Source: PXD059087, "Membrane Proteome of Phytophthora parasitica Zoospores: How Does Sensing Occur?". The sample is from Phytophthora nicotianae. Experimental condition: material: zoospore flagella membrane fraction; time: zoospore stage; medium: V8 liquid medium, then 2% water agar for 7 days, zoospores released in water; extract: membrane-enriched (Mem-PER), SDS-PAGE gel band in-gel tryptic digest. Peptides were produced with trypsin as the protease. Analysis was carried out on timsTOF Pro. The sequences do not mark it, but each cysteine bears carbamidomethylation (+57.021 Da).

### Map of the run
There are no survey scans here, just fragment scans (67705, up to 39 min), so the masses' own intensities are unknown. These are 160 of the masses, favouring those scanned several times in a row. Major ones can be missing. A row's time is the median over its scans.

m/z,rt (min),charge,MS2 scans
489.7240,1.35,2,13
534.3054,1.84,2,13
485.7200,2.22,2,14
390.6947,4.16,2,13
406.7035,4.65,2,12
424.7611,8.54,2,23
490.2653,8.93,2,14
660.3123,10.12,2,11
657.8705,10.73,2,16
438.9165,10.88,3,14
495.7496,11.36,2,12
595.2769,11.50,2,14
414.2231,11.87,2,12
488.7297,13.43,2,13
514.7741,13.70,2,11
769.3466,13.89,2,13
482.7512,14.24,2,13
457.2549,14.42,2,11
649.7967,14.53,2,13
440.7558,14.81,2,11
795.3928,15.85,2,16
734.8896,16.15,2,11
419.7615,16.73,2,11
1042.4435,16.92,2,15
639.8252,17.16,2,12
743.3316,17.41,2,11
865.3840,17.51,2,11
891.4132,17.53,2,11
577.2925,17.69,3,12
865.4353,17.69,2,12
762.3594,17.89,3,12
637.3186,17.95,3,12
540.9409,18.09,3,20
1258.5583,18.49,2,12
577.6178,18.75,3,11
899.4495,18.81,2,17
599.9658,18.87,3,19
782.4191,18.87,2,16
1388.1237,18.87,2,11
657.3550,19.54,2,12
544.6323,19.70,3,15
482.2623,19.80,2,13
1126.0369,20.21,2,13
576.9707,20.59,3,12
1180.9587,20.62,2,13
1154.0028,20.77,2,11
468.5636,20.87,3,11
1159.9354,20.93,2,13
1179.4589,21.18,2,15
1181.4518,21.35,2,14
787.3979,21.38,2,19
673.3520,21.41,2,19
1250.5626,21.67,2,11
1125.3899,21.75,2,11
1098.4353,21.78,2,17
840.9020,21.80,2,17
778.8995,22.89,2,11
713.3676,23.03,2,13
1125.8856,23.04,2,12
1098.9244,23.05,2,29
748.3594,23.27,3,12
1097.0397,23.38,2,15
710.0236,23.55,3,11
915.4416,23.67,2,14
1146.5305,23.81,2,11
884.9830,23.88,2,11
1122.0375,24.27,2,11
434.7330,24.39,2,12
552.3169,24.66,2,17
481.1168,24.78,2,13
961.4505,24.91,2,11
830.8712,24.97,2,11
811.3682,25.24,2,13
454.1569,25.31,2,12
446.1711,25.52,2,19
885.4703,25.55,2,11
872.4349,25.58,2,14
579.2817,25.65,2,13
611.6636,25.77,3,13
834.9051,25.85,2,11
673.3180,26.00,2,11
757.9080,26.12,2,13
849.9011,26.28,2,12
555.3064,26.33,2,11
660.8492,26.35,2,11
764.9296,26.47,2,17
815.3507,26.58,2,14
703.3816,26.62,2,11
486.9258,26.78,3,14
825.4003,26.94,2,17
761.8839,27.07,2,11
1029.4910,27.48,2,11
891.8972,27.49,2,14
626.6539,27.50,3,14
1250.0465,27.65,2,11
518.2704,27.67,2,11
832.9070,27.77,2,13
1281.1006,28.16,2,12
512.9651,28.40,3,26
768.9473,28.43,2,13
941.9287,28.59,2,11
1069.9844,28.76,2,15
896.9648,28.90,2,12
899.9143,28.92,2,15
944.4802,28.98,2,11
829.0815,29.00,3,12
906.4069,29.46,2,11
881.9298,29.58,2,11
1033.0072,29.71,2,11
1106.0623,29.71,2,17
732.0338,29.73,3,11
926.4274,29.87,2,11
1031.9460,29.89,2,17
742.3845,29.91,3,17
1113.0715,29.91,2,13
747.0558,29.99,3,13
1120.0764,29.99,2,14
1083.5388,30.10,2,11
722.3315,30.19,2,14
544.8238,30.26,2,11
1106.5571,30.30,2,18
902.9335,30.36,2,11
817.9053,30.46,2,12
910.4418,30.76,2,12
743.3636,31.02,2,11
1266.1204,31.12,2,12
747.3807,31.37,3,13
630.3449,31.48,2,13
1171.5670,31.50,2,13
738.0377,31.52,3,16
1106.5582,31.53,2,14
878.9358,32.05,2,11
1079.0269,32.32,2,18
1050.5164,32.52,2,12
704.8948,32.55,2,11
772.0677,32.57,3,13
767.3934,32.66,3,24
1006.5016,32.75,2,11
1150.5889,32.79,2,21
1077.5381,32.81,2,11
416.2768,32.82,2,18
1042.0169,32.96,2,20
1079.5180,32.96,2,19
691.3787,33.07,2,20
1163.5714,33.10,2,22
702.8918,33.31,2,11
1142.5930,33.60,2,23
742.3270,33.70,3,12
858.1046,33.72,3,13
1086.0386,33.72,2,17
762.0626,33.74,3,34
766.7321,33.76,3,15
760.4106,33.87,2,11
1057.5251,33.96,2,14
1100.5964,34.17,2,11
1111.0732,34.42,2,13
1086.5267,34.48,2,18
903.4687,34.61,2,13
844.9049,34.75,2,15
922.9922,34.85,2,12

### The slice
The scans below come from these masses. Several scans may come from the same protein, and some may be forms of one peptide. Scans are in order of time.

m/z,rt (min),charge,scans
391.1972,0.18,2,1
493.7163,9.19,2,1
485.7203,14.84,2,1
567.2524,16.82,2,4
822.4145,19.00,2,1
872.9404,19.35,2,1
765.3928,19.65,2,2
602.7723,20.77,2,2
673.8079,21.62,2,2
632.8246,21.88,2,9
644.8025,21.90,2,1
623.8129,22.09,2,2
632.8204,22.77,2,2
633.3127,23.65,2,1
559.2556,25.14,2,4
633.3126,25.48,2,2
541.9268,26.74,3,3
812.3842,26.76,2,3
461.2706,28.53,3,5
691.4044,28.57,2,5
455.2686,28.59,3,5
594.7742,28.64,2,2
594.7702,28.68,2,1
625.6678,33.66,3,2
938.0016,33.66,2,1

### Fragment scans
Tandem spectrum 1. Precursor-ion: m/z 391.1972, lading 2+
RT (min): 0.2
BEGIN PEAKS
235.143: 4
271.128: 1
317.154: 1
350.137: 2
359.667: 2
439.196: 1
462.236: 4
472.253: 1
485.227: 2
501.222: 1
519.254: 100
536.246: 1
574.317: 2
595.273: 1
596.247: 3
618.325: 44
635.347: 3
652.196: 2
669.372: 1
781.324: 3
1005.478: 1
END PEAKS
Peaks accounted for:
y4+ 462.236
y5+ +G 519.254
y6+ +V 618.325
a2+ 235.143
Suggested sequence: YVGGETR [high, 90%]
Protein: Mitochondrial-processing peptidase subunit alpha-2 (AM587_10016990, W2IFE1)

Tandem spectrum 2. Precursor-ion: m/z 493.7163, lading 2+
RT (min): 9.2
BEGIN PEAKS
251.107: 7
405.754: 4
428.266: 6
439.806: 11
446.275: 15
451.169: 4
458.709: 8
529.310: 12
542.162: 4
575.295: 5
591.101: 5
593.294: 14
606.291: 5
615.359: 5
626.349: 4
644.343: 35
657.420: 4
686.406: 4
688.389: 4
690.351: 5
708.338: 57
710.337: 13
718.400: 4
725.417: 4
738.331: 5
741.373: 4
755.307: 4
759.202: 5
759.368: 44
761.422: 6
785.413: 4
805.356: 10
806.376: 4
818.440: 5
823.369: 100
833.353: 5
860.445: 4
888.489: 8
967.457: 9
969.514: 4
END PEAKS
Peaks accounted for:
y4+ 446.275
y6+ +DM(ox) 708.338
y7+ +D 823.369
y4-H2O+ 428.266
y5-CH4SO+ 529.310
y5-H2O+ 575.295
y7-CH4SO+ 759.368
y7-H2O+ 805.356
a2+ 251.107
Suggested sequence: YDDM(ox)TLGR [low, 50%]
Protein: Mitochondrial-processing peptidase subunit alpha-2 (AM587_10016990, W2IFE1), if the peptide is right

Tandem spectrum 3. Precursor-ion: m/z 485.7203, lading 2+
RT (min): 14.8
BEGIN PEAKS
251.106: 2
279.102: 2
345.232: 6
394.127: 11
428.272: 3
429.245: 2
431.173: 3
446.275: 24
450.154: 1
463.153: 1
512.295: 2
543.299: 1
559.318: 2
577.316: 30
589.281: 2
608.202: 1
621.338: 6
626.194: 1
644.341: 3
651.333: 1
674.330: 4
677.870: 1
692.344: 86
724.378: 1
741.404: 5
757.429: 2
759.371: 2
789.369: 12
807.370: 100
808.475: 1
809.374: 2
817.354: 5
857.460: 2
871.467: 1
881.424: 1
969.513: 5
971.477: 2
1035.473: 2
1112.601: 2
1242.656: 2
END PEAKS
Peaks accounted for:
y4+ 446.275
y5+ +M 577.316
y6+ +D 692.344
y7+ +D 807.370
b2+ +YD 279.102
b3+ +D 394.127
y4-NH3+ 429.245
y6-H2O+ 674.330
b5-H2O+ 608.202
a2+ 251.106
DDMT internal 463.153
Suggested sequence: YDDMTLGR [very high, 99%]
Protein: Mitochondrial-processing peptidase subunit alpha-2 (AM587_10016990, W2IFE1)

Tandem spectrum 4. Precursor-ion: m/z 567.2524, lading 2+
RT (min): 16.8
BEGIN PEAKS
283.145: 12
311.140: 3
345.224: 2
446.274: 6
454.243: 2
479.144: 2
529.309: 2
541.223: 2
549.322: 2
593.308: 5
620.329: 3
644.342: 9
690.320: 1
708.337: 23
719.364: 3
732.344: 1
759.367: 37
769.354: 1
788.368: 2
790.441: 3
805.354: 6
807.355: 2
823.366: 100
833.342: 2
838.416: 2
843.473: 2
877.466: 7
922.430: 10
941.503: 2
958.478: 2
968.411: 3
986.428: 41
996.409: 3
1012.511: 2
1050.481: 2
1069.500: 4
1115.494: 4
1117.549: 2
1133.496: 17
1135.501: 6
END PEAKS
Peaks accounted for:
y3+ +LGR 345.224
y4+ +T 446.274
y5+ +M(ox) 593.308
y6+ +D 708.337
y7+ +D 823.366
y8+ +Y 986.428
b2+ +FY 311.140
y5-CH4SO+ 529.309
y6-CH4SO+ 644.342
y6-H2O+ 690.320
y7-CH4SO+ 759.367
y7-H2O+ 805.354
y8-CH4SO+ 922.430
y8-H2O+ 968.411
a2+ 283.145
precursor+ 1133.496
DDM(ox)T internal 479.144
Suggested sequence: FYDDM(ox)TLGR [very high, 99%]
Protein: Mitochondrial-processing peptidase subunit alpha-2 (AM587_10016990, W2IFE1)

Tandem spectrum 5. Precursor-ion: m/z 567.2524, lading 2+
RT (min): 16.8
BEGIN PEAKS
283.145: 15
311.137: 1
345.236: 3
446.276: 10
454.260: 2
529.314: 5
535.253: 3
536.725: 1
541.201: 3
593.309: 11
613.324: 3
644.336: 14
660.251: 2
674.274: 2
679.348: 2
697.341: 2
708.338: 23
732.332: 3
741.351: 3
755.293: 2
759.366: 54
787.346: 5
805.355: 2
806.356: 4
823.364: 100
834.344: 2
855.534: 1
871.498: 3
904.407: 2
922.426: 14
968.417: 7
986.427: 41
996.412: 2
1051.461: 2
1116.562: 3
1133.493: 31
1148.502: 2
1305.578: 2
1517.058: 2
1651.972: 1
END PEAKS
Same precursor as scan 4 and at about the same time. Recurring here: that scan's b2+, y4+, y5+, y6+, y7+ and y8+.
Peaks accounted for:
y4+ 446.276
y5+ +M(ox) 593.309
y6+ +D 708.338
y7+ +D 823.364
y8+ +Y 986.427
b2+ +FY 311.137
b4+ +DD 541.201
y5-CH4SO+ 529.314
y6-CH4SO+ 644.336
y7-CH4SO+ 759.366
y7-H2O+ 805.355
y8-CH4SO+ 922.426
y8-H2O+ 968.417
a2+ 283.145
precursor-CH4SO++ 535.253
precursor+ 1133.493
Suggested sequence: FYDDM(ox)TLGR [very high, 99%]
Protein: Mitochondrial-processing peptidase subunit alpha-2 (AM587_10016990, W2IFE1)

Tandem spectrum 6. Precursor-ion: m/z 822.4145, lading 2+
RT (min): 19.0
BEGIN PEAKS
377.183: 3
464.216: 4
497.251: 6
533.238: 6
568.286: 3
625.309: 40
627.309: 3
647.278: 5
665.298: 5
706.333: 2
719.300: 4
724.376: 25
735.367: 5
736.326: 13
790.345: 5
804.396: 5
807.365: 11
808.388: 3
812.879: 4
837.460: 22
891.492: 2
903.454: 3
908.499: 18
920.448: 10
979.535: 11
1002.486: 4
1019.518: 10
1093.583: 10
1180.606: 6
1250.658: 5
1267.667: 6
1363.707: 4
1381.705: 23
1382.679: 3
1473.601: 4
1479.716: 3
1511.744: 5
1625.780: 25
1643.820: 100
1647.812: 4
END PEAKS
Peaks accounted for:
y5+ 497.251
y6+ +A 568.286
y7+ +G 625.309
y8+ +V 724.376
y9+ +L 837.460
y10+ +A 908.499
y11+ +A 979.535
y12+ +N 1093.583
y13+ +S 1180.606
b3+ +YVN 377.183
b4+ +S 464.216
b6+ +SN 665.298
b7+ +A 736.326
b8+ +A 807.365
b9+ +L 920.448
b10+ +V 1019.518
b5-H2O+ 533.238
b6-H2O+ 647.278
b7-NH3+ 719.300
b8-NH3+ 790.345
b10-NH3+ 1002.486
precursor+ 1643.820
Suggested sequence: YVNSSNAALVGAGVAHN [very high, 99%]
Protein: Mitochondrial-processing peptidase subunit alpha-2 (AM587_10016990, W2IFE1)

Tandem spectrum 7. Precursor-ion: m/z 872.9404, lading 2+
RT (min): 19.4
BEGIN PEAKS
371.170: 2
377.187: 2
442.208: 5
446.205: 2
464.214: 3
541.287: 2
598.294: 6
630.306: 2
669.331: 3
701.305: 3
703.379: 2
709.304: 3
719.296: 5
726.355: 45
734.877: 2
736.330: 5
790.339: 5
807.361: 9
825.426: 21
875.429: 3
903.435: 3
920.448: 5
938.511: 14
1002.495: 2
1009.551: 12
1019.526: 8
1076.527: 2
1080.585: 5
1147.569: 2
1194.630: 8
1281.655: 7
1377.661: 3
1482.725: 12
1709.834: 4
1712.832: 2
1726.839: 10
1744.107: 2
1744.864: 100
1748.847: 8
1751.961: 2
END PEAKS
Compared with scan 6, the neutral mass is about 101.05 Da heavier. The peaks in common include that scan's b3+, b4+, b7+, b8+, b9+ and b10+. Moved by the same mass: scan 6's y5+ to 598.294 (y6+ here), y6+ to 669.331 (y7+ here), y7+ to 726.355 (y8+ here), y8+ to 825.426 (y9+ here), y9+ to 938.511 (y10+ here).
Peaks accounted for:
y3+ +HNT 371.170
y4+ +A 442.208
y6+ +GV 598.294
y7+ +A 669.331
y8+ +G 726.355
y9+ +V 825.426
y10+ +L 938.511
y11+ +A 1009.551
y12+ +A 1080.585
y13+ +N 1194.630
y14+ +S 1281.655
y16+ +NS 1482.725
b3+ +YVN 377.187
b4+ +S 464.214
b7+ +SNA 736.330
b8+ +A 807.361
b9+ +L 920.448
b10+ +V 1019.526
b11+ +G 1076.527
b12+ +A 1147.569
b4-H2O+ 446.205
b7-NH3+ 719.296
b8-NH3+ 790.339
b9-NH3+ 903.435
b10-NH3+ 1002.495
precursor+ 1744.864
Suggested sequence: YVNSSNAALVGAGVAHNT [very high, 99%]
Protein: Mitochondrial-processing peptidase subunit alpha-2 (AM587_10016990, W2IFE1)

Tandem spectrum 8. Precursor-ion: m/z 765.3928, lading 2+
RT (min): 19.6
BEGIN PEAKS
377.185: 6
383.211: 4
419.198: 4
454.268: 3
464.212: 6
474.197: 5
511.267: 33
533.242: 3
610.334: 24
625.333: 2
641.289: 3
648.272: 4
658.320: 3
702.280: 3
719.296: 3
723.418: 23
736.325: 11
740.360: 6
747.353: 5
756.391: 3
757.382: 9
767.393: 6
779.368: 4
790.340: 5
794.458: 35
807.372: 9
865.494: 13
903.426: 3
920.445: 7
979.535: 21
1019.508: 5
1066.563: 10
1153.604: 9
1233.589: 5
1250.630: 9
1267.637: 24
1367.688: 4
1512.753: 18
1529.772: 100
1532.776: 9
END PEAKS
Against scan 6, this peptide measures about 114.04 Da lighter. The peaks in common include that scan's b3+, b4+, b7+, b8+, b9+ and b10+. Moved by the same mass: that scan's y5+ to 383.211 (y4+ here), y7+ to 511.267 (y6+ here), y8+ to 610.334 (y7+ here), y9+ to 723.418 (y8+ here), y10+ to 794.458 (y9+ here).
Peaks accounted for:
y4+ 383.211
y6+ +GA 511.267
y7+ +V 610.334
y8+ +L 723.418
y9+ +A 794.458
y10+ +A 865.494
y11+ +N 979.535
y12+ +S 1066.563
y13+ +S 1153.604
y14+ +N 1267.637
b3+ +YVN 377.185
b4+ +S 464.212
b7+ +SNA 736.325
b8+ +A 807.372
b9+ +L 920.445
b10+ +V 1019.508
y14-NH3+ 1250.630
b5-H2O+ 533.242
b6-NH3+ 648.272
b7-NH3+ 719.296
b8-NH3+ 790.340
b9-NH3+ 903.426
a8+ 779.368
precursor-H2O++ 756.391
precursor+ 1529.772
Suggested sequence: YVNSSNAALVGAGVAH [very high, 99%]
Protein: Mitochondrial-processing peptidase subunit alpha-2 (AM587_10016990, W2IFE1)

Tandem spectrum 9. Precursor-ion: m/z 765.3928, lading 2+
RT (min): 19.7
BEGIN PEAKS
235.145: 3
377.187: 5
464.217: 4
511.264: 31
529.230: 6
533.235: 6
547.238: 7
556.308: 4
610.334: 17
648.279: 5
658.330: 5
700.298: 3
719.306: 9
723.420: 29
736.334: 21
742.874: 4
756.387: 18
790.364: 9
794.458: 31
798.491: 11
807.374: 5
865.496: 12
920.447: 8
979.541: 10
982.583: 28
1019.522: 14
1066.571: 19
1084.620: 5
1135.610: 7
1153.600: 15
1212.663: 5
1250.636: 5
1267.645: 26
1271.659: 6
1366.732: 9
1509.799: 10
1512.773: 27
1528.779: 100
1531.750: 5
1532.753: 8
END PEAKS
Same precursor as scan 8 and at about the same time. Recurring here: scan 8's y7+, y8+, y9+, y10+, y11+, y12+, y13+ and y14+.
Peaks accounted for:
y6+ 511.264
y7+ +V 610.334
y8+ +L 723.420
y9+ +A 794.458
y10+ +A 865.496
y11+ +N 979.541
y12+ +S 1066.571
y13+ +S 1153.600
y14+ +N 1267.645
y15+ +V 1366.732
b3+ +YVN 377.187
b4+ +S 464.217
b7+ +SNA 736.334
b8+ +A 807.374
b9+ +L 920.447
b10+ +V 1019.522
y14-NH3+ 1250.636
b5-H2O+ 533.235
b7-NH3+ 719.306
a2+ 235.145
precursor-H2O++ 756.387
Suggested sequence: YVNSSNAALVGAGVAH [very high, 99%]
Protein: Mitochondrial-processing peptidase subunit alpha-2 (AM587_10016990, W2IFE1)

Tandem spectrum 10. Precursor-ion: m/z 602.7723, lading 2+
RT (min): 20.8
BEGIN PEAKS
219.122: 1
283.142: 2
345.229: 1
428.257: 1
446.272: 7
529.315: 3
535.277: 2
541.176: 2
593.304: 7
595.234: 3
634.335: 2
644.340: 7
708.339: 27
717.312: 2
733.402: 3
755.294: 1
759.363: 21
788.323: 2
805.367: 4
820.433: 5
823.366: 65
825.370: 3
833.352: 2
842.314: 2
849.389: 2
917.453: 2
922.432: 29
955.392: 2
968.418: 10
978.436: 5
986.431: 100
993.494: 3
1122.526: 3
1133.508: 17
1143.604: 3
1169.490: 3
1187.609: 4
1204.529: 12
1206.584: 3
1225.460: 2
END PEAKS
Compared with scan 4, the neutral mass is about 71.04 Da heavier. The peaks in common include scan 4's y3+, y4+, y5+, y6+, y7+ and y8+.
Peaks accounted for:
y3+ +LGR 345.229
y4+ +T 446.272
y5+ +M(ox) 593.304
y6+ +D 708.339
y7+ +D 823.366
y8+ +Y 986.431
y9+ +F 1133.508
y4-H2O+ 428.257
y5-CH4SO+ 529.315
y6-CH4SO+ 644.340
y7-CH4SO+ 759.363
y7-H2O+ 805.367
y8-CH4SO+ 922.432
y8-H2O+ 968.418
b7-H2O+ 842.314
b8-H2O+ 955.392
Suggested sequence: AFYDDM(ox)TLGR [very high, 99%]
Protein: Mitochondrial-processing peptidase subunit alpha-2 (AM587_10016990, W2IFE1)

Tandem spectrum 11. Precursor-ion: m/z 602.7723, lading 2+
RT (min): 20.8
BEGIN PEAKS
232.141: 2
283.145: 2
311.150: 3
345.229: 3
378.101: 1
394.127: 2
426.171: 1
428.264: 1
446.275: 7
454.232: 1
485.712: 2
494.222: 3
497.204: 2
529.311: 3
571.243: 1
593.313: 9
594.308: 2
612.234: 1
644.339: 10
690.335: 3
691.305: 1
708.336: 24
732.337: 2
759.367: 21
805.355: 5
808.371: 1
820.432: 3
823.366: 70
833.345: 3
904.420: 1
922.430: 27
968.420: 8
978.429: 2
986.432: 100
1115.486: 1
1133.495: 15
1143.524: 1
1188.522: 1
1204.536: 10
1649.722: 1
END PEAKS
The same precursor as scan 10 and at about the same time. The peaks in common include that scan's y3+, y4+, y5+, y6+, y7+, y8+ and y9+.
Peaks accounted for:
y2+ +GR 232.141
y3+ +L 345.229
y4+ +T 446.275
y5+ +M(ox) 593.313
y6+ +D 708.336
y7+ +D 823.366
y8+ +Y 986.432
y9+ +F 1133.495
b4+ 497.204
b5+ +D 612.234
y4-H2O+ 428.264
y5-CH4SO+ 529.311
y6-CH4SO+ 644.339
y6-H2O+ 690.335
y6-NH3+ 691.305
y7-CH4SO+ 759.367
y7-H2O+ 805.355
y8-CH4SO+ 922.430
y8-H2O+ 968.420
y9-H2O+ 1115.486
precursor+ 1204.536
DDM(ox) internal 378.101
YDD internal 394.127
FYD internal 426.171
Suggested sequence: AFYDDM(ox)TLGR [very high, 99%]
Protein: Mitochondrial-processing peptidase subunit alpha-2 (AM587_10016990, W2IFE1)

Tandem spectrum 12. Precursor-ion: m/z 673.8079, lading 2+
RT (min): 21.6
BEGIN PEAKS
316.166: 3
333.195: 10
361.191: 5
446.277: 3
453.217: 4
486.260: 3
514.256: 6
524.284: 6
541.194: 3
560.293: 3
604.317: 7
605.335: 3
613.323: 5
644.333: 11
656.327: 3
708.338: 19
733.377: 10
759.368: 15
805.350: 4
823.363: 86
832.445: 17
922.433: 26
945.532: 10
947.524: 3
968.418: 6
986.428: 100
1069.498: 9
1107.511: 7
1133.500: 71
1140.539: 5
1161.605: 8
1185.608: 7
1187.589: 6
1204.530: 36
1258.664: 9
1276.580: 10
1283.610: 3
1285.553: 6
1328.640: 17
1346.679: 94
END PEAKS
Compared with scan 10, the neutral mass is about 142.07 Da heavier. Recurring here: that scan's y4+, y6+, y7+, y8+ and y9+.
Peaks accounted for:
y4+ 446.277
y6+ +DM(ox) 708.338
y7+ +D 823.363
y8+ +Y 986.428
y9+ +F 1133.500
y10+ +A 1204.530
b4+ 361.191
y7-CH4SO+ 759.368
y7-H2O+ 805.350
y8-CH4SO+ 922.433
y8-H2O+ 968.418
y9-CH4SO+ 1069.498
y10-CH4SO+ 1140.539
a4+ 333.195
AAFY internal 453.217
FYDD internal 541.194
Suggested sequence: AAAFYDDM(ox)TLGR [very high, 99%]
Protein: Mitochondrial-processing peptidase subunit alpha-2 (AM587_10016990, W2IFE1)

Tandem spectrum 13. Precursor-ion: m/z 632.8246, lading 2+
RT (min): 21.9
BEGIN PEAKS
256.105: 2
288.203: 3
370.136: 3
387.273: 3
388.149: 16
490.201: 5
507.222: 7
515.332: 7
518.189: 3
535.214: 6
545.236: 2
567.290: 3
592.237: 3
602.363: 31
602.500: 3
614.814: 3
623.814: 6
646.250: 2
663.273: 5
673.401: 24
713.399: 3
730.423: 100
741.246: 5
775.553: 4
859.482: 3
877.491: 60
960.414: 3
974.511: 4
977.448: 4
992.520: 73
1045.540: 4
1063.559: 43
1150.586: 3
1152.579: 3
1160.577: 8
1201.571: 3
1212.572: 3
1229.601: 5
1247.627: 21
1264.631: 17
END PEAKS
Peaks accounted for:
y2+ +LR 288.203
y3+ +V 387.273
y4+ +Q 515.332
y5+ +S 602.363
y6+ +A 673.401
y7+ +G 730.423
y8+ +F 877.491
y9+ +D 992.520
y10+ +A 1063.559
y11+ +S 1150.586
b4+ 388.149
b5+ +F 535.214
b6+ +G 592.237
b7+ +A 663.273
y7-NH3+ 713.399
y8-H2O+ 859.482
y9-H2O+ 974.511
y10-H2O+ 1045.540
y11-NH3++ 567.290
b4-H2O+ 370.136
b5-NH3+ 518.189
b7-NH3+ 646.250
b10-NH3+ 960.414
a5+ 507.222
precursor-H2O++ 623.814
precursor+ 1264.631
Suggested sequence: NSADFGASQVLR [very high, 99%]
Protein: Mitochondrial-processing peptidase subunit alpha-2 (AM587_10016990, W2IFE1)

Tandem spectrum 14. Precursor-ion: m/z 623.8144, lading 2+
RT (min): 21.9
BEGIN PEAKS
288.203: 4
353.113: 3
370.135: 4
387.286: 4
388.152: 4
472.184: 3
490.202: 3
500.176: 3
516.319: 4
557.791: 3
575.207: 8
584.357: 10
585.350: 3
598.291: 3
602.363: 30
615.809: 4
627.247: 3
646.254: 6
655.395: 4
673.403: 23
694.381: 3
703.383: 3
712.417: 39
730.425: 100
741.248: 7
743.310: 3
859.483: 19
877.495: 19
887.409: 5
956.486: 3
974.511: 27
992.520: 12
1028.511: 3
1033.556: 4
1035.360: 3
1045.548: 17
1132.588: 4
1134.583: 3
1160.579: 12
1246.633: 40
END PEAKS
Compared with scan 13, this peptide measures about 18.02 Da lighter. The peaks in common include scan 13's y2+, y5+, y6+, y7+ and y8+. Shifted by that mass: scan 13's b4+ to 370.135, y9+ to 974.511, y10+ to 1045.548, y11+ to 1132.588.
Peaks accounted for:
y2+ +LR 288.203
y5+ +SQV 602.363
y6+ +A 673.403
y7+ +G 730.425
y8+ +F 877.495
y9+ +D(-h2o) 974.511
y10+ +A 1045.548
y11+ +S 1132.588
b4+ 370.135
y5-H2O+ 584.357
y6-H2O+ 655.395
y7-H2O+ 712.417
y8-H2O+ 859.483
y11-H2O++ 557.791
b4-NH3+ 353.113
b5-NH3+ 500.176
precursor+ 1246.633
Suggested sequence: NSAD(-h2o)FGASQVLR [high, 85%]
Protein: Mitochondrial-processing peptidase subunit alpha-2 (AM587_10016990, W2IFE1)

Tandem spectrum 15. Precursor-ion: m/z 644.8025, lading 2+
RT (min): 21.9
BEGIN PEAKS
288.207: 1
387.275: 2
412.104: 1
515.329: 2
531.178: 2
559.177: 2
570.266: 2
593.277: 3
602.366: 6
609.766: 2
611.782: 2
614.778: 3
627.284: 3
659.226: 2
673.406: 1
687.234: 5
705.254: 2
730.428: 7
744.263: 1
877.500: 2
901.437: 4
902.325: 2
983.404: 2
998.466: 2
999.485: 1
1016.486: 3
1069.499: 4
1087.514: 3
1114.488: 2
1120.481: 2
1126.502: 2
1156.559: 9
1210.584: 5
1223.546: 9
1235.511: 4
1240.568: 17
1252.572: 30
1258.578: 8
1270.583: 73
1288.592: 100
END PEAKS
Peaks accounted for:
y2+ +LR 288.207
y3+ +V 387.275
y4+ +Q 515.329
y5+ +S 602.366
y6+ +A 673.406
y7+ +G 730.428
y8+ +F 877.500
y9+ +D(al) 1016.486
y10+ +A 1087.514
b4+ 412.104
b5+ +F 559.177
b7+ +GA 687.234
b9+ +SQ 902.325
b11+ +VL 1114.488
y9-H2O+ 998.466
y10-H2O+ 1069.499
y11-H2O+ 1156.559
b10-H2O+ 983.404
precursor+ 1288.592
Suggested sequence: NSADFGASQVLR with an aluminium ion in place of three protons (+23.958 Da); the site is not settled [low, 40%]
Protein: Mitochondrial-processing peptidase subunit alpha-2 (AM587_10016990, W2IFE1), if the peptide is right

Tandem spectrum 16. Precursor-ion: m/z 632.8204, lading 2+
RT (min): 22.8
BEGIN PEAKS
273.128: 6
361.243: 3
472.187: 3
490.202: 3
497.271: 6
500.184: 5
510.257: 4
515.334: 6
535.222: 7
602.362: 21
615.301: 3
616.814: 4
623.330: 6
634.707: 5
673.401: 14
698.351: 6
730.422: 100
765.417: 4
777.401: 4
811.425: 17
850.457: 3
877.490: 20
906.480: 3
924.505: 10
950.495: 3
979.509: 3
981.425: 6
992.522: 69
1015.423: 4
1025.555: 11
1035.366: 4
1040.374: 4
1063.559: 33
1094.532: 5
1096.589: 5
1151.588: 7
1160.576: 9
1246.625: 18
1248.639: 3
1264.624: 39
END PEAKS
Same precursor as scan 13. Shared peaks include scan 13's b5+, y4+, y5+, y6+, y7+, y8+, y9+ and y10+.
Peaks accounted for:
y4+ 515.334
y5+ +S 602.362
y6+ +A 673.401
y7+ +G 730.422
y8+ +F 877.490
y9+ +D 992.522
y10+ +A 1063.559
b5+ 535.222
Suggested sequence: NSADFGASQVLR [very high, 99%]
Protein: Mitochondrial-processing peptidase subunit alpha-2 (AM587_10016990, W2IFE1)

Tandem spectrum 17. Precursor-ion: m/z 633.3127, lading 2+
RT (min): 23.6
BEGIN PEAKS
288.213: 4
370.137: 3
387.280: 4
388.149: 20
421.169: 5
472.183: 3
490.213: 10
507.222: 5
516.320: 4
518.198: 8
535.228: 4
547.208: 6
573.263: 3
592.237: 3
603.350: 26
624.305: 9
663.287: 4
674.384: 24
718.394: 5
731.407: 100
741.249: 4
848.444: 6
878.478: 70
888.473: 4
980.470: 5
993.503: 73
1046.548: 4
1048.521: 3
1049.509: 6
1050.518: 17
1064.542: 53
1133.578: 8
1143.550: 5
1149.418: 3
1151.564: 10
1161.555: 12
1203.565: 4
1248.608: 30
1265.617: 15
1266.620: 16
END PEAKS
Against scan 13, this peptide measures about 0.98 Da heavier. The peaks in common include that scan's b4+ and b6+. Moved by the same mass: scan 13's y4+ to 516.320, y5+ to 603.350, y6+ to 674.384, y7+ to 731.407, y8+ to 878.478.
Peaks accounted for:
y4+ 516.320
y5+ +S 603.350
y6+ +A 674.384
y7+ +G 731.407
y8+ +F 878.478
y9+ +D 993.503
y10+ +A 1064.542
y11+ +S 1151.564
b4+ 388.149
b6+ +FG 592.237
y11-H2O+ 1133.578
b4-H2O+ 370.137
b5-NH3+ 518.198
precursor-H2O++ 624.305
precursor+ 1265.617
precursor+ 13C 1266.620
Suggested sequence: NSADFGASQ(deam)VLR [very high, 98%]
Protein: Mitochondrial-processing peptidase subunit alpha-2 (AM587_10016990, W2IFE1)

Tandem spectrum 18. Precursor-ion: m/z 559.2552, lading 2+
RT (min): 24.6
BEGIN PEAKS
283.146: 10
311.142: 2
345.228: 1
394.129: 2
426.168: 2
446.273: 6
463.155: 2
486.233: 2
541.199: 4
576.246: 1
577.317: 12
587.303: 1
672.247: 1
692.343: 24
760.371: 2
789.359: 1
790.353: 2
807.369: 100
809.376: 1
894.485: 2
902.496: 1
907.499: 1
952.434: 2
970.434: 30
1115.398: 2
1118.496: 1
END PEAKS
Against scan 4, the neutral mass is about 15.99 Da lighter. The peaks in common include that scan's b2+, y3+ and y4+. Shifted by that mass: that scan's y5+ to 577.317, y6+ to 692.343, y7+ to 807.369, y8+ to 970.434.
Peaks accounted for:
y3+ +LGR 345.228
y4+ +T 446.273
y5+ +M 577.317
y6+ +D 692.343
y7+ +D 807.369
y8+ +Y 970.434
b2+ +FY 311.142
b3+ +D 426.168
b4+ +D 541.199
y7-H2O+ 789.359
y7-NH3+ 790.353
y8-H2O+ 952.434
a2+ 283.146
YDD internal 394.129
DDMT internal 463.155
Suggested sequence: FYDDMTLGR [very high, 99%]
Protein: Mitochondrial-processing peptidase subunit alpha-2 (AM587_10016990, W2IFE1)

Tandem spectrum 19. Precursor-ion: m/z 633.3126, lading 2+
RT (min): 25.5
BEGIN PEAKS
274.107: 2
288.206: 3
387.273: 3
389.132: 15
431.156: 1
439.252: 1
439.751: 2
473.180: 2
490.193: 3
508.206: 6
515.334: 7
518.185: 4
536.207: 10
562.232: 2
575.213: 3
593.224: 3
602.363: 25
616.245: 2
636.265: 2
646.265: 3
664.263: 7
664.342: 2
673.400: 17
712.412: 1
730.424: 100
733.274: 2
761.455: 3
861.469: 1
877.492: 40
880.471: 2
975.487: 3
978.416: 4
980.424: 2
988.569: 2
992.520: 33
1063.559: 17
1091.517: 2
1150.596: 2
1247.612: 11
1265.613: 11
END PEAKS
Relative to scan 13, the neutral mass is about 0.98 Da heavier. Recurring here: that scan's y4+, y5+, y6+, y7+, y8+, y9+, y10+ and y11+. Moved by the same mass: that scan's b4+ to 389.132, b6+ to 593.224, b7+ to 664.263.
Peaks accounted for:
y2+ +LR 288.206
y3+ +V 387.273
y4+ +Q 515.334
y5+ +S 602.363
y6+ +A 673.400
y7+ +G 730.424
y8+ +F 877.492
y8++ 439.252
y9+ +D 992.520
y10+ +A 1063.559
y11+ +S 1150.596
b3+ +N(deam)SA 274.107
b4+ +D 389.132
b5+ +F 536.207
b6+ +G 593.224
b7+ +A 664.263
b10+ +SQV 978.416
b11+ +L 1091.517
y7-H2O+ 712.412
y9-NH3+ 975.487
b5-H2O+ 518.185
b6-H2O+ 575.213
b8-H2O+ 733.274
a5+ 508.206
a7+ 636.265
precursor+ 1265.613
Suggested sequence: N(deam)SADFGASQVLR [very high, 99%]
Protein: Mitochondrial-processing peptidase subunit alpha-2 (AM587_10016990, W2IFE1)

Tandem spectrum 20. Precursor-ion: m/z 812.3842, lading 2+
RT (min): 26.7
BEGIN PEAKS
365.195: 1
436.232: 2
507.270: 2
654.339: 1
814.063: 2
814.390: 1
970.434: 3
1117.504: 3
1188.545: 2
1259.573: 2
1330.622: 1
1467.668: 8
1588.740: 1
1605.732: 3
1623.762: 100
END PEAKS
Peaks accounted for:
y8+ 970.434
y9+ +F 1117.504
y10+ +A 1188.545
y11+ +A 1259.573
y12+ +A 1330.622
y13+ +H 1467.668
b4+ 365.195
b5+ +A 436.232
b6+ +A 507.270
b7+ +F 654.339
precursor+ 1623.762
Suggested sequence: GVHAAAFYDDMTLGR [high, 90%]
Protein: Mitochondrial-processing peptidase subunit alpha-2 (AM587_10016990, W2IFE1)

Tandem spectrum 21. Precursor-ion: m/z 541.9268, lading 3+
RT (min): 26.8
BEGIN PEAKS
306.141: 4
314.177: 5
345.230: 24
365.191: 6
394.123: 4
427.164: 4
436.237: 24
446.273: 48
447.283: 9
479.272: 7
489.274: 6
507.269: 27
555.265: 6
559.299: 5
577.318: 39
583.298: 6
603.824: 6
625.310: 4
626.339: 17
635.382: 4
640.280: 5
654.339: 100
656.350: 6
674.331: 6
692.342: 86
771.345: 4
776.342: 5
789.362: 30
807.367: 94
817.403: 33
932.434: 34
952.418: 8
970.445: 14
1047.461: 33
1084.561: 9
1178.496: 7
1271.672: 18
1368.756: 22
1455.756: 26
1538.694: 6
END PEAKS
The same neutral mass as scan 20, at another charge and at about the same time. Shared peaks include scan 20's b4+, b5+, b6+, b7+ and y8+.
Peaks accounted for:
y3+ +LGR 345.230
y4+ +T 446.273
y5+ +M 577.318
y6+ +D 692.342
y7+ +D 807.367
y8+ +Y 970.445
b4+ 365.191
b5+ +A 436.237
b6+ +A 507.269
b7+ +F 654.339
b8+ +Y 817.403
b9+ +D 932.434
b10+ +D 1047.461
b11+ +M 1178.496
b12++ +T 640.280
y5-H2O+ 559.299
y6-H2O+ 674.331
y7-H2O+ 789.362
y8-H2O+ 952.418
a6+ 479.272
Suggested sequence: GVHAAAFYDDMTLGR [very high, 99%]
Protein: Mitochondrial-processing peptidase subunit alpha-2 (AM587_10016990, W2IFE1)

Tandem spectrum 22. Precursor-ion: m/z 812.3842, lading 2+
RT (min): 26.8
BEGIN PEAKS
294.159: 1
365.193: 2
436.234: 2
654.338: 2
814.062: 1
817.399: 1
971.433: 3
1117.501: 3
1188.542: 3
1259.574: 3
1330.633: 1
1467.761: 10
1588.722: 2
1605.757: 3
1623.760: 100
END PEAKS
The same precursor as scan 20 and at about the same time. The peaks in common include scan 20's b4+, b5+, b7+, y9+, y10+, y11+ and y12+.
Peaks accounted for:
y9+ 1117.501
y10+ +A 1188.542
y11+ +A 1259.574
y12+ +A 1330.633
b3+ +GVH 294.159
b4+ +A 365.193
b5+ +A 436.234
b7+ +AF 654.338
b8+ +Y 817.399
precursor+ 1623.760
Suggested sequence: GVHAAAFYDDMTLGR [high, 90%]
Protein: Mitochondrial-processing peptidase subunit alpha-2 (AM587_10016990, W2IFE1)

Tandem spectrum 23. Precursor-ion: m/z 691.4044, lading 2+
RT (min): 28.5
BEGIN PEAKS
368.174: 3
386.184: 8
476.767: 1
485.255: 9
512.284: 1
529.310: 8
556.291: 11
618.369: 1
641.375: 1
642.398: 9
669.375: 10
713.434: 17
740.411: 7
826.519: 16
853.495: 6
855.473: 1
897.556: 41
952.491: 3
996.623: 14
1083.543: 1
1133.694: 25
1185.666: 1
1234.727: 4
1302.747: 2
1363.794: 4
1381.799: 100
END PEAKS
Peaks accounted for:
y5+ 529.310
y6+ +L 642.398
y7+ +A 713.434
y8+ +L 826.519
y9+ +A 897.556
y10+ +V 996.623
y11+ +H 1133.694
y12+ +T 1234.727
b3+ +FTH 386.184
b4+ +V 485.255
b5+ +A 556.291
b6+ +L 669.375
b7+ +A 740.411
b8+ +L 853.495
y5-NH3+ 512.284
b3-H2O+ 368.174
precursor+ 1381.799
Suggested sequence: FTHVALALPTVGR [very high, 99%]
Protein: Mitochondrial-processing peptidase subunit alpha-2 (AM587_10016990, W2IFE1)

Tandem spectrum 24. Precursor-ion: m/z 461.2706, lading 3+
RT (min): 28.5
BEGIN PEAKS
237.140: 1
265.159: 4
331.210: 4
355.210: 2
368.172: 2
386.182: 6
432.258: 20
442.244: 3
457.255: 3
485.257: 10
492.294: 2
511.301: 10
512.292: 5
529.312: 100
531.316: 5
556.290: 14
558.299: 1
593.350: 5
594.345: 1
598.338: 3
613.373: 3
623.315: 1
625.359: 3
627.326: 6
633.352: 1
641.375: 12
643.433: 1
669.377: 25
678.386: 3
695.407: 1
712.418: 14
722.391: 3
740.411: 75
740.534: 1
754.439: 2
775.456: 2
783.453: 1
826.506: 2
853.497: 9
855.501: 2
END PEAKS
The same neutral mass as scan 23, at another charge and at about the same time. Recurring here: that scan's b3+, b4+, b5+, b6+, b7+, b8+ and y5+.
Peaks accounted for:
y3+ +VGR 331.210
y4+ +T 432.258
y5+ +P 529.312
y5++ 265.159
b3+ +FTH 386.182
b4+ +V 485.257
b5+ +A 556.290
b6+ +L 669.377
b7+ +A 740.411
b8+ +L 853.497
y5-H2O+ 511.301
b3-H2O+ 368.172
a4+ 457.255
a6+ 641.375
a7+ 712.418
Suggested sequence: FTHVALALPTVGR [very high, 99%]
Protein: Mitochondrial-processing peptidase subunit alpha-2 (AM587_10016990, W2IFE1)

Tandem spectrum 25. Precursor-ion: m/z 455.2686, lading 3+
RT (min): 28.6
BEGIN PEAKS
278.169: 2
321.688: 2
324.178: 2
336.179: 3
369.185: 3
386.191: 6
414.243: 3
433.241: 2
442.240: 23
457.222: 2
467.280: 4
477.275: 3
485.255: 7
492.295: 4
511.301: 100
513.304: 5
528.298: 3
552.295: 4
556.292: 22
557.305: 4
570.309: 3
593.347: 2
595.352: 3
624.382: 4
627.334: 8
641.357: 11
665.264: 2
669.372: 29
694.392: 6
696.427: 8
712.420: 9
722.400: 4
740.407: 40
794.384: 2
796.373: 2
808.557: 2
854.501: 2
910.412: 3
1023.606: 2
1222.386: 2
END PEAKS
Against scan 24, the neutral mass is about 18.01 Da lighter. Recurring here: scan 24's b4+, b5+, b6+ and b7+. Moved by the same mass: scan 24's y4+ to 414.243, y5+ to 511.301.
Peaks accounted for:
y4+ 414.243
y5+ +P 511.301
y6+ +L 624.382
b4+ 485.255
b5+ +A 556.292
b6+ +L 669.372
b7+ +A 740.407
b7-H2O+ 722.400
Suggested sequence: FTHVALALPT(-h2o)VGR [high, 85%]
Protein: Mitochondrial-processing peptidase subunit alpha-2 (AM587_10016990, W2IFE1)

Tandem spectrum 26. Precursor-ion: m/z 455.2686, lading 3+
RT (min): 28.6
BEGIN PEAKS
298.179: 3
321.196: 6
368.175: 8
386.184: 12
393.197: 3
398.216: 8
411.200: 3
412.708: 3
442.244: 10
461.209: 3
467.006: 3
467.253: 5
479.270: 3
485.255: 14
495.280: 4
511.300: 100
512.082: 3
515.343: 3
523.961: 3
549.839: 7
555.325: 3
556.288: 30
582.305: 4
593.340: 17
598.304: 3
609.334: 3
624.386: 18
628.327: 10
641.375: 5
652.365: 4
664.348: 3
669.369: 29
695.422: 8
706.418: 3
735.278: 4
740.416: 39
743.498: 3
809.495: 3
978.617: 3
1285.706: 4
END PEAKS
The same precursor as scan 25 and at about the same time. Recurring here: scan 25's b4+, b5+, b6+, b7+, y5+ and y6+.
Peaks accounted for:
y5+ 511.300
y6+ +L 624.386
y7+ +A 695.422
y10+ +VAL 978.617
b3+ +FTH 386.184
b4+ +V 485.255
b5+ +A 556.288
b6+ +L 669.369
b7+ +A 740.416
b3-H2O+ 368.175
a6+ 641.375
Suggested sequence: FTHVALALPT(-h2o)VGR [moderate, 80%]
Protein: Mitochondrial-processing peptidase subunit alpha-2 (AM587_10016990, W2IFE1), if the peptide is right

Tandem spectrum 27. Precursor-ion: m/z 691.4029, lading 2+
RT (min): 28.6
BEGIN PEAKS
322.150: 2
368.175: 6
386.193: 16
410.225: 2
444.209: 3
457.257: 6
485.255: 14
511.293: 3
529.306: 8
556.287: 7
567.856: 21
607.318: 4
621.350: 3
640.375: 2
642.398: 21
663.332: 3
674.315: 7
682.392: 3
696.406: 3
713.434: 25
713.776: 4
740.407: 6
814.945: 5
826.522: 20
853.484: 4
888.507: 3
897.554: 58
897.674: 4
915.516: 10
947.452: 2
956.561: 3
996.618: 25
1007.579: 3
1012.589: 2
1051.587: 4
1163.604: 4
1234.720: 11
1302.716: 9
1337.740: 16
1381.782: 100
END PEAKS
The same neutral mass as scan 24, at another charge and at about the same time. The peaks in common include scan 24's b4+, b5+, b7+, b8+ and y5+.
Peaks accounted for:
y5+ 529.306
y6+ +L 642.398
y7+ +A 713.434
y8+ +L 826.522
y9+ +A 897.554
y10+ +V 996.618
y12+ +TH 1234.720
b4+ 485.255
b5+ +A 556.287
b7+ +LA 740.407
b8+ +L 853.484
b10+ +PT 1051.587
y5-H2O+ 511.293
y7-NH3+ 696.406
b3-H2O+ 368.175
a4+ 457.257
precursor-H2O++ 682.392
Suggested sequence: FTHVALALPTVGR [very high, 99%]
Protein: Mitochondrial-processing peptidase subunit alpha-2 (AM587_10016990, W2IFE1)

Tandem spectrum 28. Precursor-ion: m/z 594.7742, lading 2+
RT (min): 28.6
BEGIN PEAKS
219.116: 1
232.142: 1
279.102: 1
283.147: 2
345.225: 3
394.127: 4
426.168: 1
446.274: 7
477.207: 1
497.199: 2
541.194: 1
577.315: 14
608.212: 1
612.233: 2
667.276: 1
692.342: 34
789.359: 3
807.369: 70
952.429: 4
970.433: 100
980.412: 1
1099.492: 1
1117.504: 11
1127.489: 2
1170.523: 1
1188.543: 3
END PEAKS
Against scan 10, the neutral mass is about 16.00 Da lighter. Shared peaks include scan 10's y3+ and y4+. Shifted by that mass: that scan's y5+ to 577.315, y6+ to 692.342, y7+ to 807.369, y8+ to 970.433, y9+ to 1117.504.
Peaks accounted for:
y2+ +GR 232.142
y3+ +L 345.225
y4+ +T 446.274
y5+ +M 577.315
y6+ +D 692.342
y7+ +D 807.369
y8+ +Y 970.433
y9+ +F 1117.504
b2+ +AF 219.116
b5+ +YDD 612.233
y7-H2O+ 789.359
y8-H2O+ 952.429
y8-NH3++ 477.207
y9-H2O+ 1099.492
precursor+ 1188.543
YDD internal 394.127
FYD internal 426.168
FYDD internal 541.194
Suggested sequence: AFYDDMTLGR [very high, 99%]
Protein: Mitochondrial-processing peptidase subunit alpha-2 (AM587_10016990, W2IFE1)

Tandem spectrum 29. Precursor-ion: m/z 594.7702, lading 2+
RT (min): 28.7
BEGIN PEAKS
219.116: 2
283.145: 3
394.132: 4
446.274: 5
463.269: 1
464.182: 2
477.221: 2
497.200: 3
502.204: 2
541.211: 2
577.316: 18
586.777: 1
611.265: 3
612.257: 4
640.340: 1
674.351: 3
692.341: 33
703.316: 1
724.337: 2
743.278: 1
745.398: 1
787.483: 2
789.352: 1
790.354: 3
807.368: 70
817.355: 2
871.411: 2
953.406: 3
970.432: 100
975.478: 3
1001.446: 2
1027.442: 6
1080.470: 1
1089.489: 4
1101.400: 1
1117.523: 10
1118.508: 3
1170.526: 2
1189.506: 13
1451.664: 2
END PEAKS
The same precursor as scan 28 and at about the same time. The peaks in common include scan 28's b2+, y4+, y5+, y6+, y7+ and y8+.
Peaks accounted for:
y4+ 446.274
y5+ +M 577.316
y6+ +D 692.341
y7+ +D 807.368
y8+ +Y 970.432
b2+ +AF 219.116
b4+ +YD 497.200
b6+ +DM 743.278
y7-H2O+ 789.352
y8-NH3+ 953.406
Suggested sequence: AFYDDMTLGR [very high, 99%]
Protein: Mitochondrial-processing peptidase subunit alpha-2 (AM587_10016990, W2IFE1)

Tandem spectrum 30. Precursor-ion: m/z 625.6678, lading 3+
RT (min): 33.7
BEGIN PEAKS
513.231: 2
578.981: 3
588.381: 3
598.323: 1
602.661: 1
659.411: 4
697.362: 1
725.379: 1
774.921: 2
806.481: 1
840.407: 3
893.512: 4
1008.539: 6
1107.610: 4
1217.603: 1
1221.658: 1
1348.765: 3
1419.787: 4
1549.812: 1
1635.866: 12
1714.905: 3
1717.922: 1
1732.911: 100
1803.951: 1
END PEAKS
Peaks accounted for:
y6+ 659.411
y7+ +F 806.481
y8+ +S 893.512
y9+ +D 1008.539
y10+ +V 1107.610
y14+ 1419.787
y15++ +E 774.921
y16+ +S 1635.866
y17+ +P 1732.911
y18+ +A 1803.951
y17-H2O+ 1714.905
PSEAGA internal 513.231
Suggested sequence: AAPSEAGALVDSFAAELKK [very high, 99%]
Protein: Mitochondrial-processing peptidase subunit alpha-2 (AM587_10016990, W2IFE1)

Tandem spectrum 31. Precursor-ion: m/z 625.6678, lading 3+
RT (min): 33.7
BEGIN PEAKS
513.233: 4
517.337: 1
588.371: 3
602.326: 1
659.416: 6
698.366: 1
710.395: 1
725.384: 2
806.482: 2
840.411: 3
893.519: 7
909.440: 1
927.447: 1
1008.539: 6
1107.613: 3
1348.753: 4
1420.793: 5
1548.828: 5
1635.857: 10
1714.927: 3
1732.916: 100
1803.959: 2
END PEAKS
Same precursor as scan 30 and at about the same time. Shared peaks include that scan's y6+, y7+, y8+, y9+, y10+, y16+, y17+ and y18+.
Peaks accounted for:
y4+ 517.337
y5+ +A 588.371
y6+ +A 659.416
y7+ +F 806.482
y8+ +S 893.519
y9+ +D 1008.539
y10+ +V 1107.613
y13+ +GAL 1348.753
y14++ +A 710.395
y15+ +E 1548.828
y16+ +S 1635.857
y17+ +P 1732.916
y18+ +A 1803.959
y11-NH3++ 602.326
y17-H2O+ 1714.927
PSEAGA internal 513.233
Suggested sequence: AAPSEAGALVDSFAAELKK [very high, 99%]
Protein: Mitochondrial-processing peptidase subunit alpha-2 (AM587_10016990, W2IFE1)

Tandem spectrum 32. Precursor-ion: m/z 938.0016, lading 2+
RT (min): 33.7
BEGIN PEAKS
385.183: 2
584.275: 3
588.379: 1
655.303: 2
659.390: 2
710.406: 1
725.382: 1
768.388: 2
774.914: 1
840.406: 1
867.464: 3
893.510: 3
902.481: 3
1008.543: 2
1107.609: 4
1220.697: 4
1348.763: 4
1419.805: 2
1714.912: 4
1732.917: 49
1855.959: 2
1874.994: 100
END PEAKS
Same neutral mass as scan 30, at another charge and at about the same time. Recurring here: that scan's y8+, y9+, y10+, y14+, y15++ and y17+.
Peaks accounted for:
y5+ 588.379
y8+ +SFA 893.510
y9+ +D 1008.543
y10+ +V 1107.609
y11+ +L 1220.697
y13+ +GA 1348.763
y14+ +A 1419.805
y14++ 710.406
y15++ +E 774.914
y17+ +PS 1732.917
y18++ +A 902.481
b7+ 584.275
b8+ +A 655.303
b9+ +L 768.388
b10+ +V 867.464
y17-H2O+ 1714.912
precursor+ 1874.994
Suggested sequence: AAPSEAGALVDSFAAELKK [very high, 99%]
Protein: Mitochondrial-processing peptidase subunit alpha-2 (AM587_10016990, W2IFE1)

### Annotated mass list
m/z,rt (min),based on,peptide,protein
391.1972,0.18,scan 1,YVGGETR,Mitochondrial-processing peptidase subunit alpha-2 (W2IFE1)
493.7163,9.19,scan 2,YDDM(ox)TLGR (only a guess),"Mitochondrial-processing peptidase subunit alpha-2 (W2IFE1), if the peptide is right"
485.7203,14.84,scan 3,YDDMTLGR,Mitochondrial-processing peptidase subunit alpha-2 (W2IFE1)
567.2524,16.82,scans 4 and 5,FYDDM(ox)TLGR,Mitochondrial-processing peptidase subunit alpha-2 (W2IFE1)
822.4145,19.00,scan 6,YVNSSNAALVGAGVAHN,Mitochondrial-processing peptidase subunit alpha-2 (W2IFE1)
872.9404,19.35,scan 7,YVNSSNAALVGAGVAHNT,Mitochondrial-processing peptidase subunit alpha-2 (W2IFE1)
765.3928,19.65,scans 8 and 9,YVNSSNAALVGAGVAH,Mitochondrial-processing peptidase subunit alpha-2 (W2IFE1)
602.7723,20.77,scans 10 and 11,AFYDDM(ox)TLGR,Mitochondrial-processing peptidase subunit alpha-2 (W2IFE1)
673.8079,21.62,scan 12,AAAFYDDM(ox)TLGR,Mitochondrial-processing peptidase subunit alpha-2 (W2IFE1)
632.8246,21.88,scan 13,NSADFGASQVLR,Mitochondrial-processing peptidase subunit alpha-2 (W2IFE1)
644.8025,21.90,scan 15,NSADFGASQVLR with an aluminium ion in place of three protons (+23.958 Da) (unlocalised) (only a guess),"Mitochondrial-processing peptidase subunit alpha-2 (W2IFE1), if the peptide is right"
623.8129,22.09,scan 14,NSAD(-h2o)FGASQVLR,Mitochondrial-processing peptidase subunit alpha-2 (W2IFE1)
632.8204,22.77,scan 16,NSADFGASQVLR,Mitochondrial-processing peptidase subunit alpha-2 (W2IFE1)
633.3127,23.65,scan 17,NSADFGASQ(deam)VLR,Mitochondrial-processing peptidase subunit alpha-2 (W2IFE1)
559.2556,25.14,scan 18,FYDDMTLGR,Mitochondrial-processing peptidase subunit alpha-2 (W2IFE1)
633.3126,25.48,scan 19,N(deam)SADFGASQVLR,Mitochondrial-processing peptidase subunit alpha-2 (W2IFE1)
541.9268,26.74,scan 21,GVHAAAFYDDMTLGR,Mitochondrial-processing peptidase subunit alpha-2 (W2IFE1)
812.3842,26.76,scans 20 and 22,GVHAAAFYDDMTLGR,Mitochondrial-processing peptidase subunit alpha-2 (W2IFE1)
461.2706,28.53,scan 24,FTHVALALPTVGR,Mitochondrial-processing peptidase subunit alpha-2 (W2IFE1)
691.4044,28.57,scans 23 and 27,FTHVALALPTVGR,Mitochondrial-processing peptidase subunit alpha-2 (W2IFE1)
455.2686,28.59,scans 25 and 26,FTHVALALPT(-h2o)VGR,Mitochondrial-processing peptidase subunit alpha-2 (W2IFE1)
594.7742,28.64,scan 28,AFYDDMTLGR,Mitochondrial-processing peptidase subunit alpha-2 (W2IFE1)
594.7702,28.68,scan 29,AFYDDMTLGR,Mitochondrial-processing peptidase subunit alpha-2 (W2IFE1)
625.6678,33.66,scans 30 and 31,AAPSEAGALVDSFAAELKK,Mitochondrial-processing peptidase subunit alpha-2 (W2IFE1)
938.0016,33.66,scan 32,AAPSEAGALVDSFAAELKK,Mitochondrial-processing peptidase subunit alpha-2 (W2IFE1)

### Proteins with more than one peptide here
- Scans 1, 3, 4, 5, 6, 7, 8, 9, 10, 11, 12, 13, 14, 16, 17, 18, 19, 20, 21, 22, 23, 24, 25, 27, 28, 29, 30, 31 and 32: 12 peptides of Mitochondrial-processing peptidase subunit alpha-2 (AM587_10016990, W2IFE1). These scans cover residues 187-201, 224-241, 266-272, 279-303 and 334-352 of its 447 residues. Scans 2, 15 and 26 may belong here too.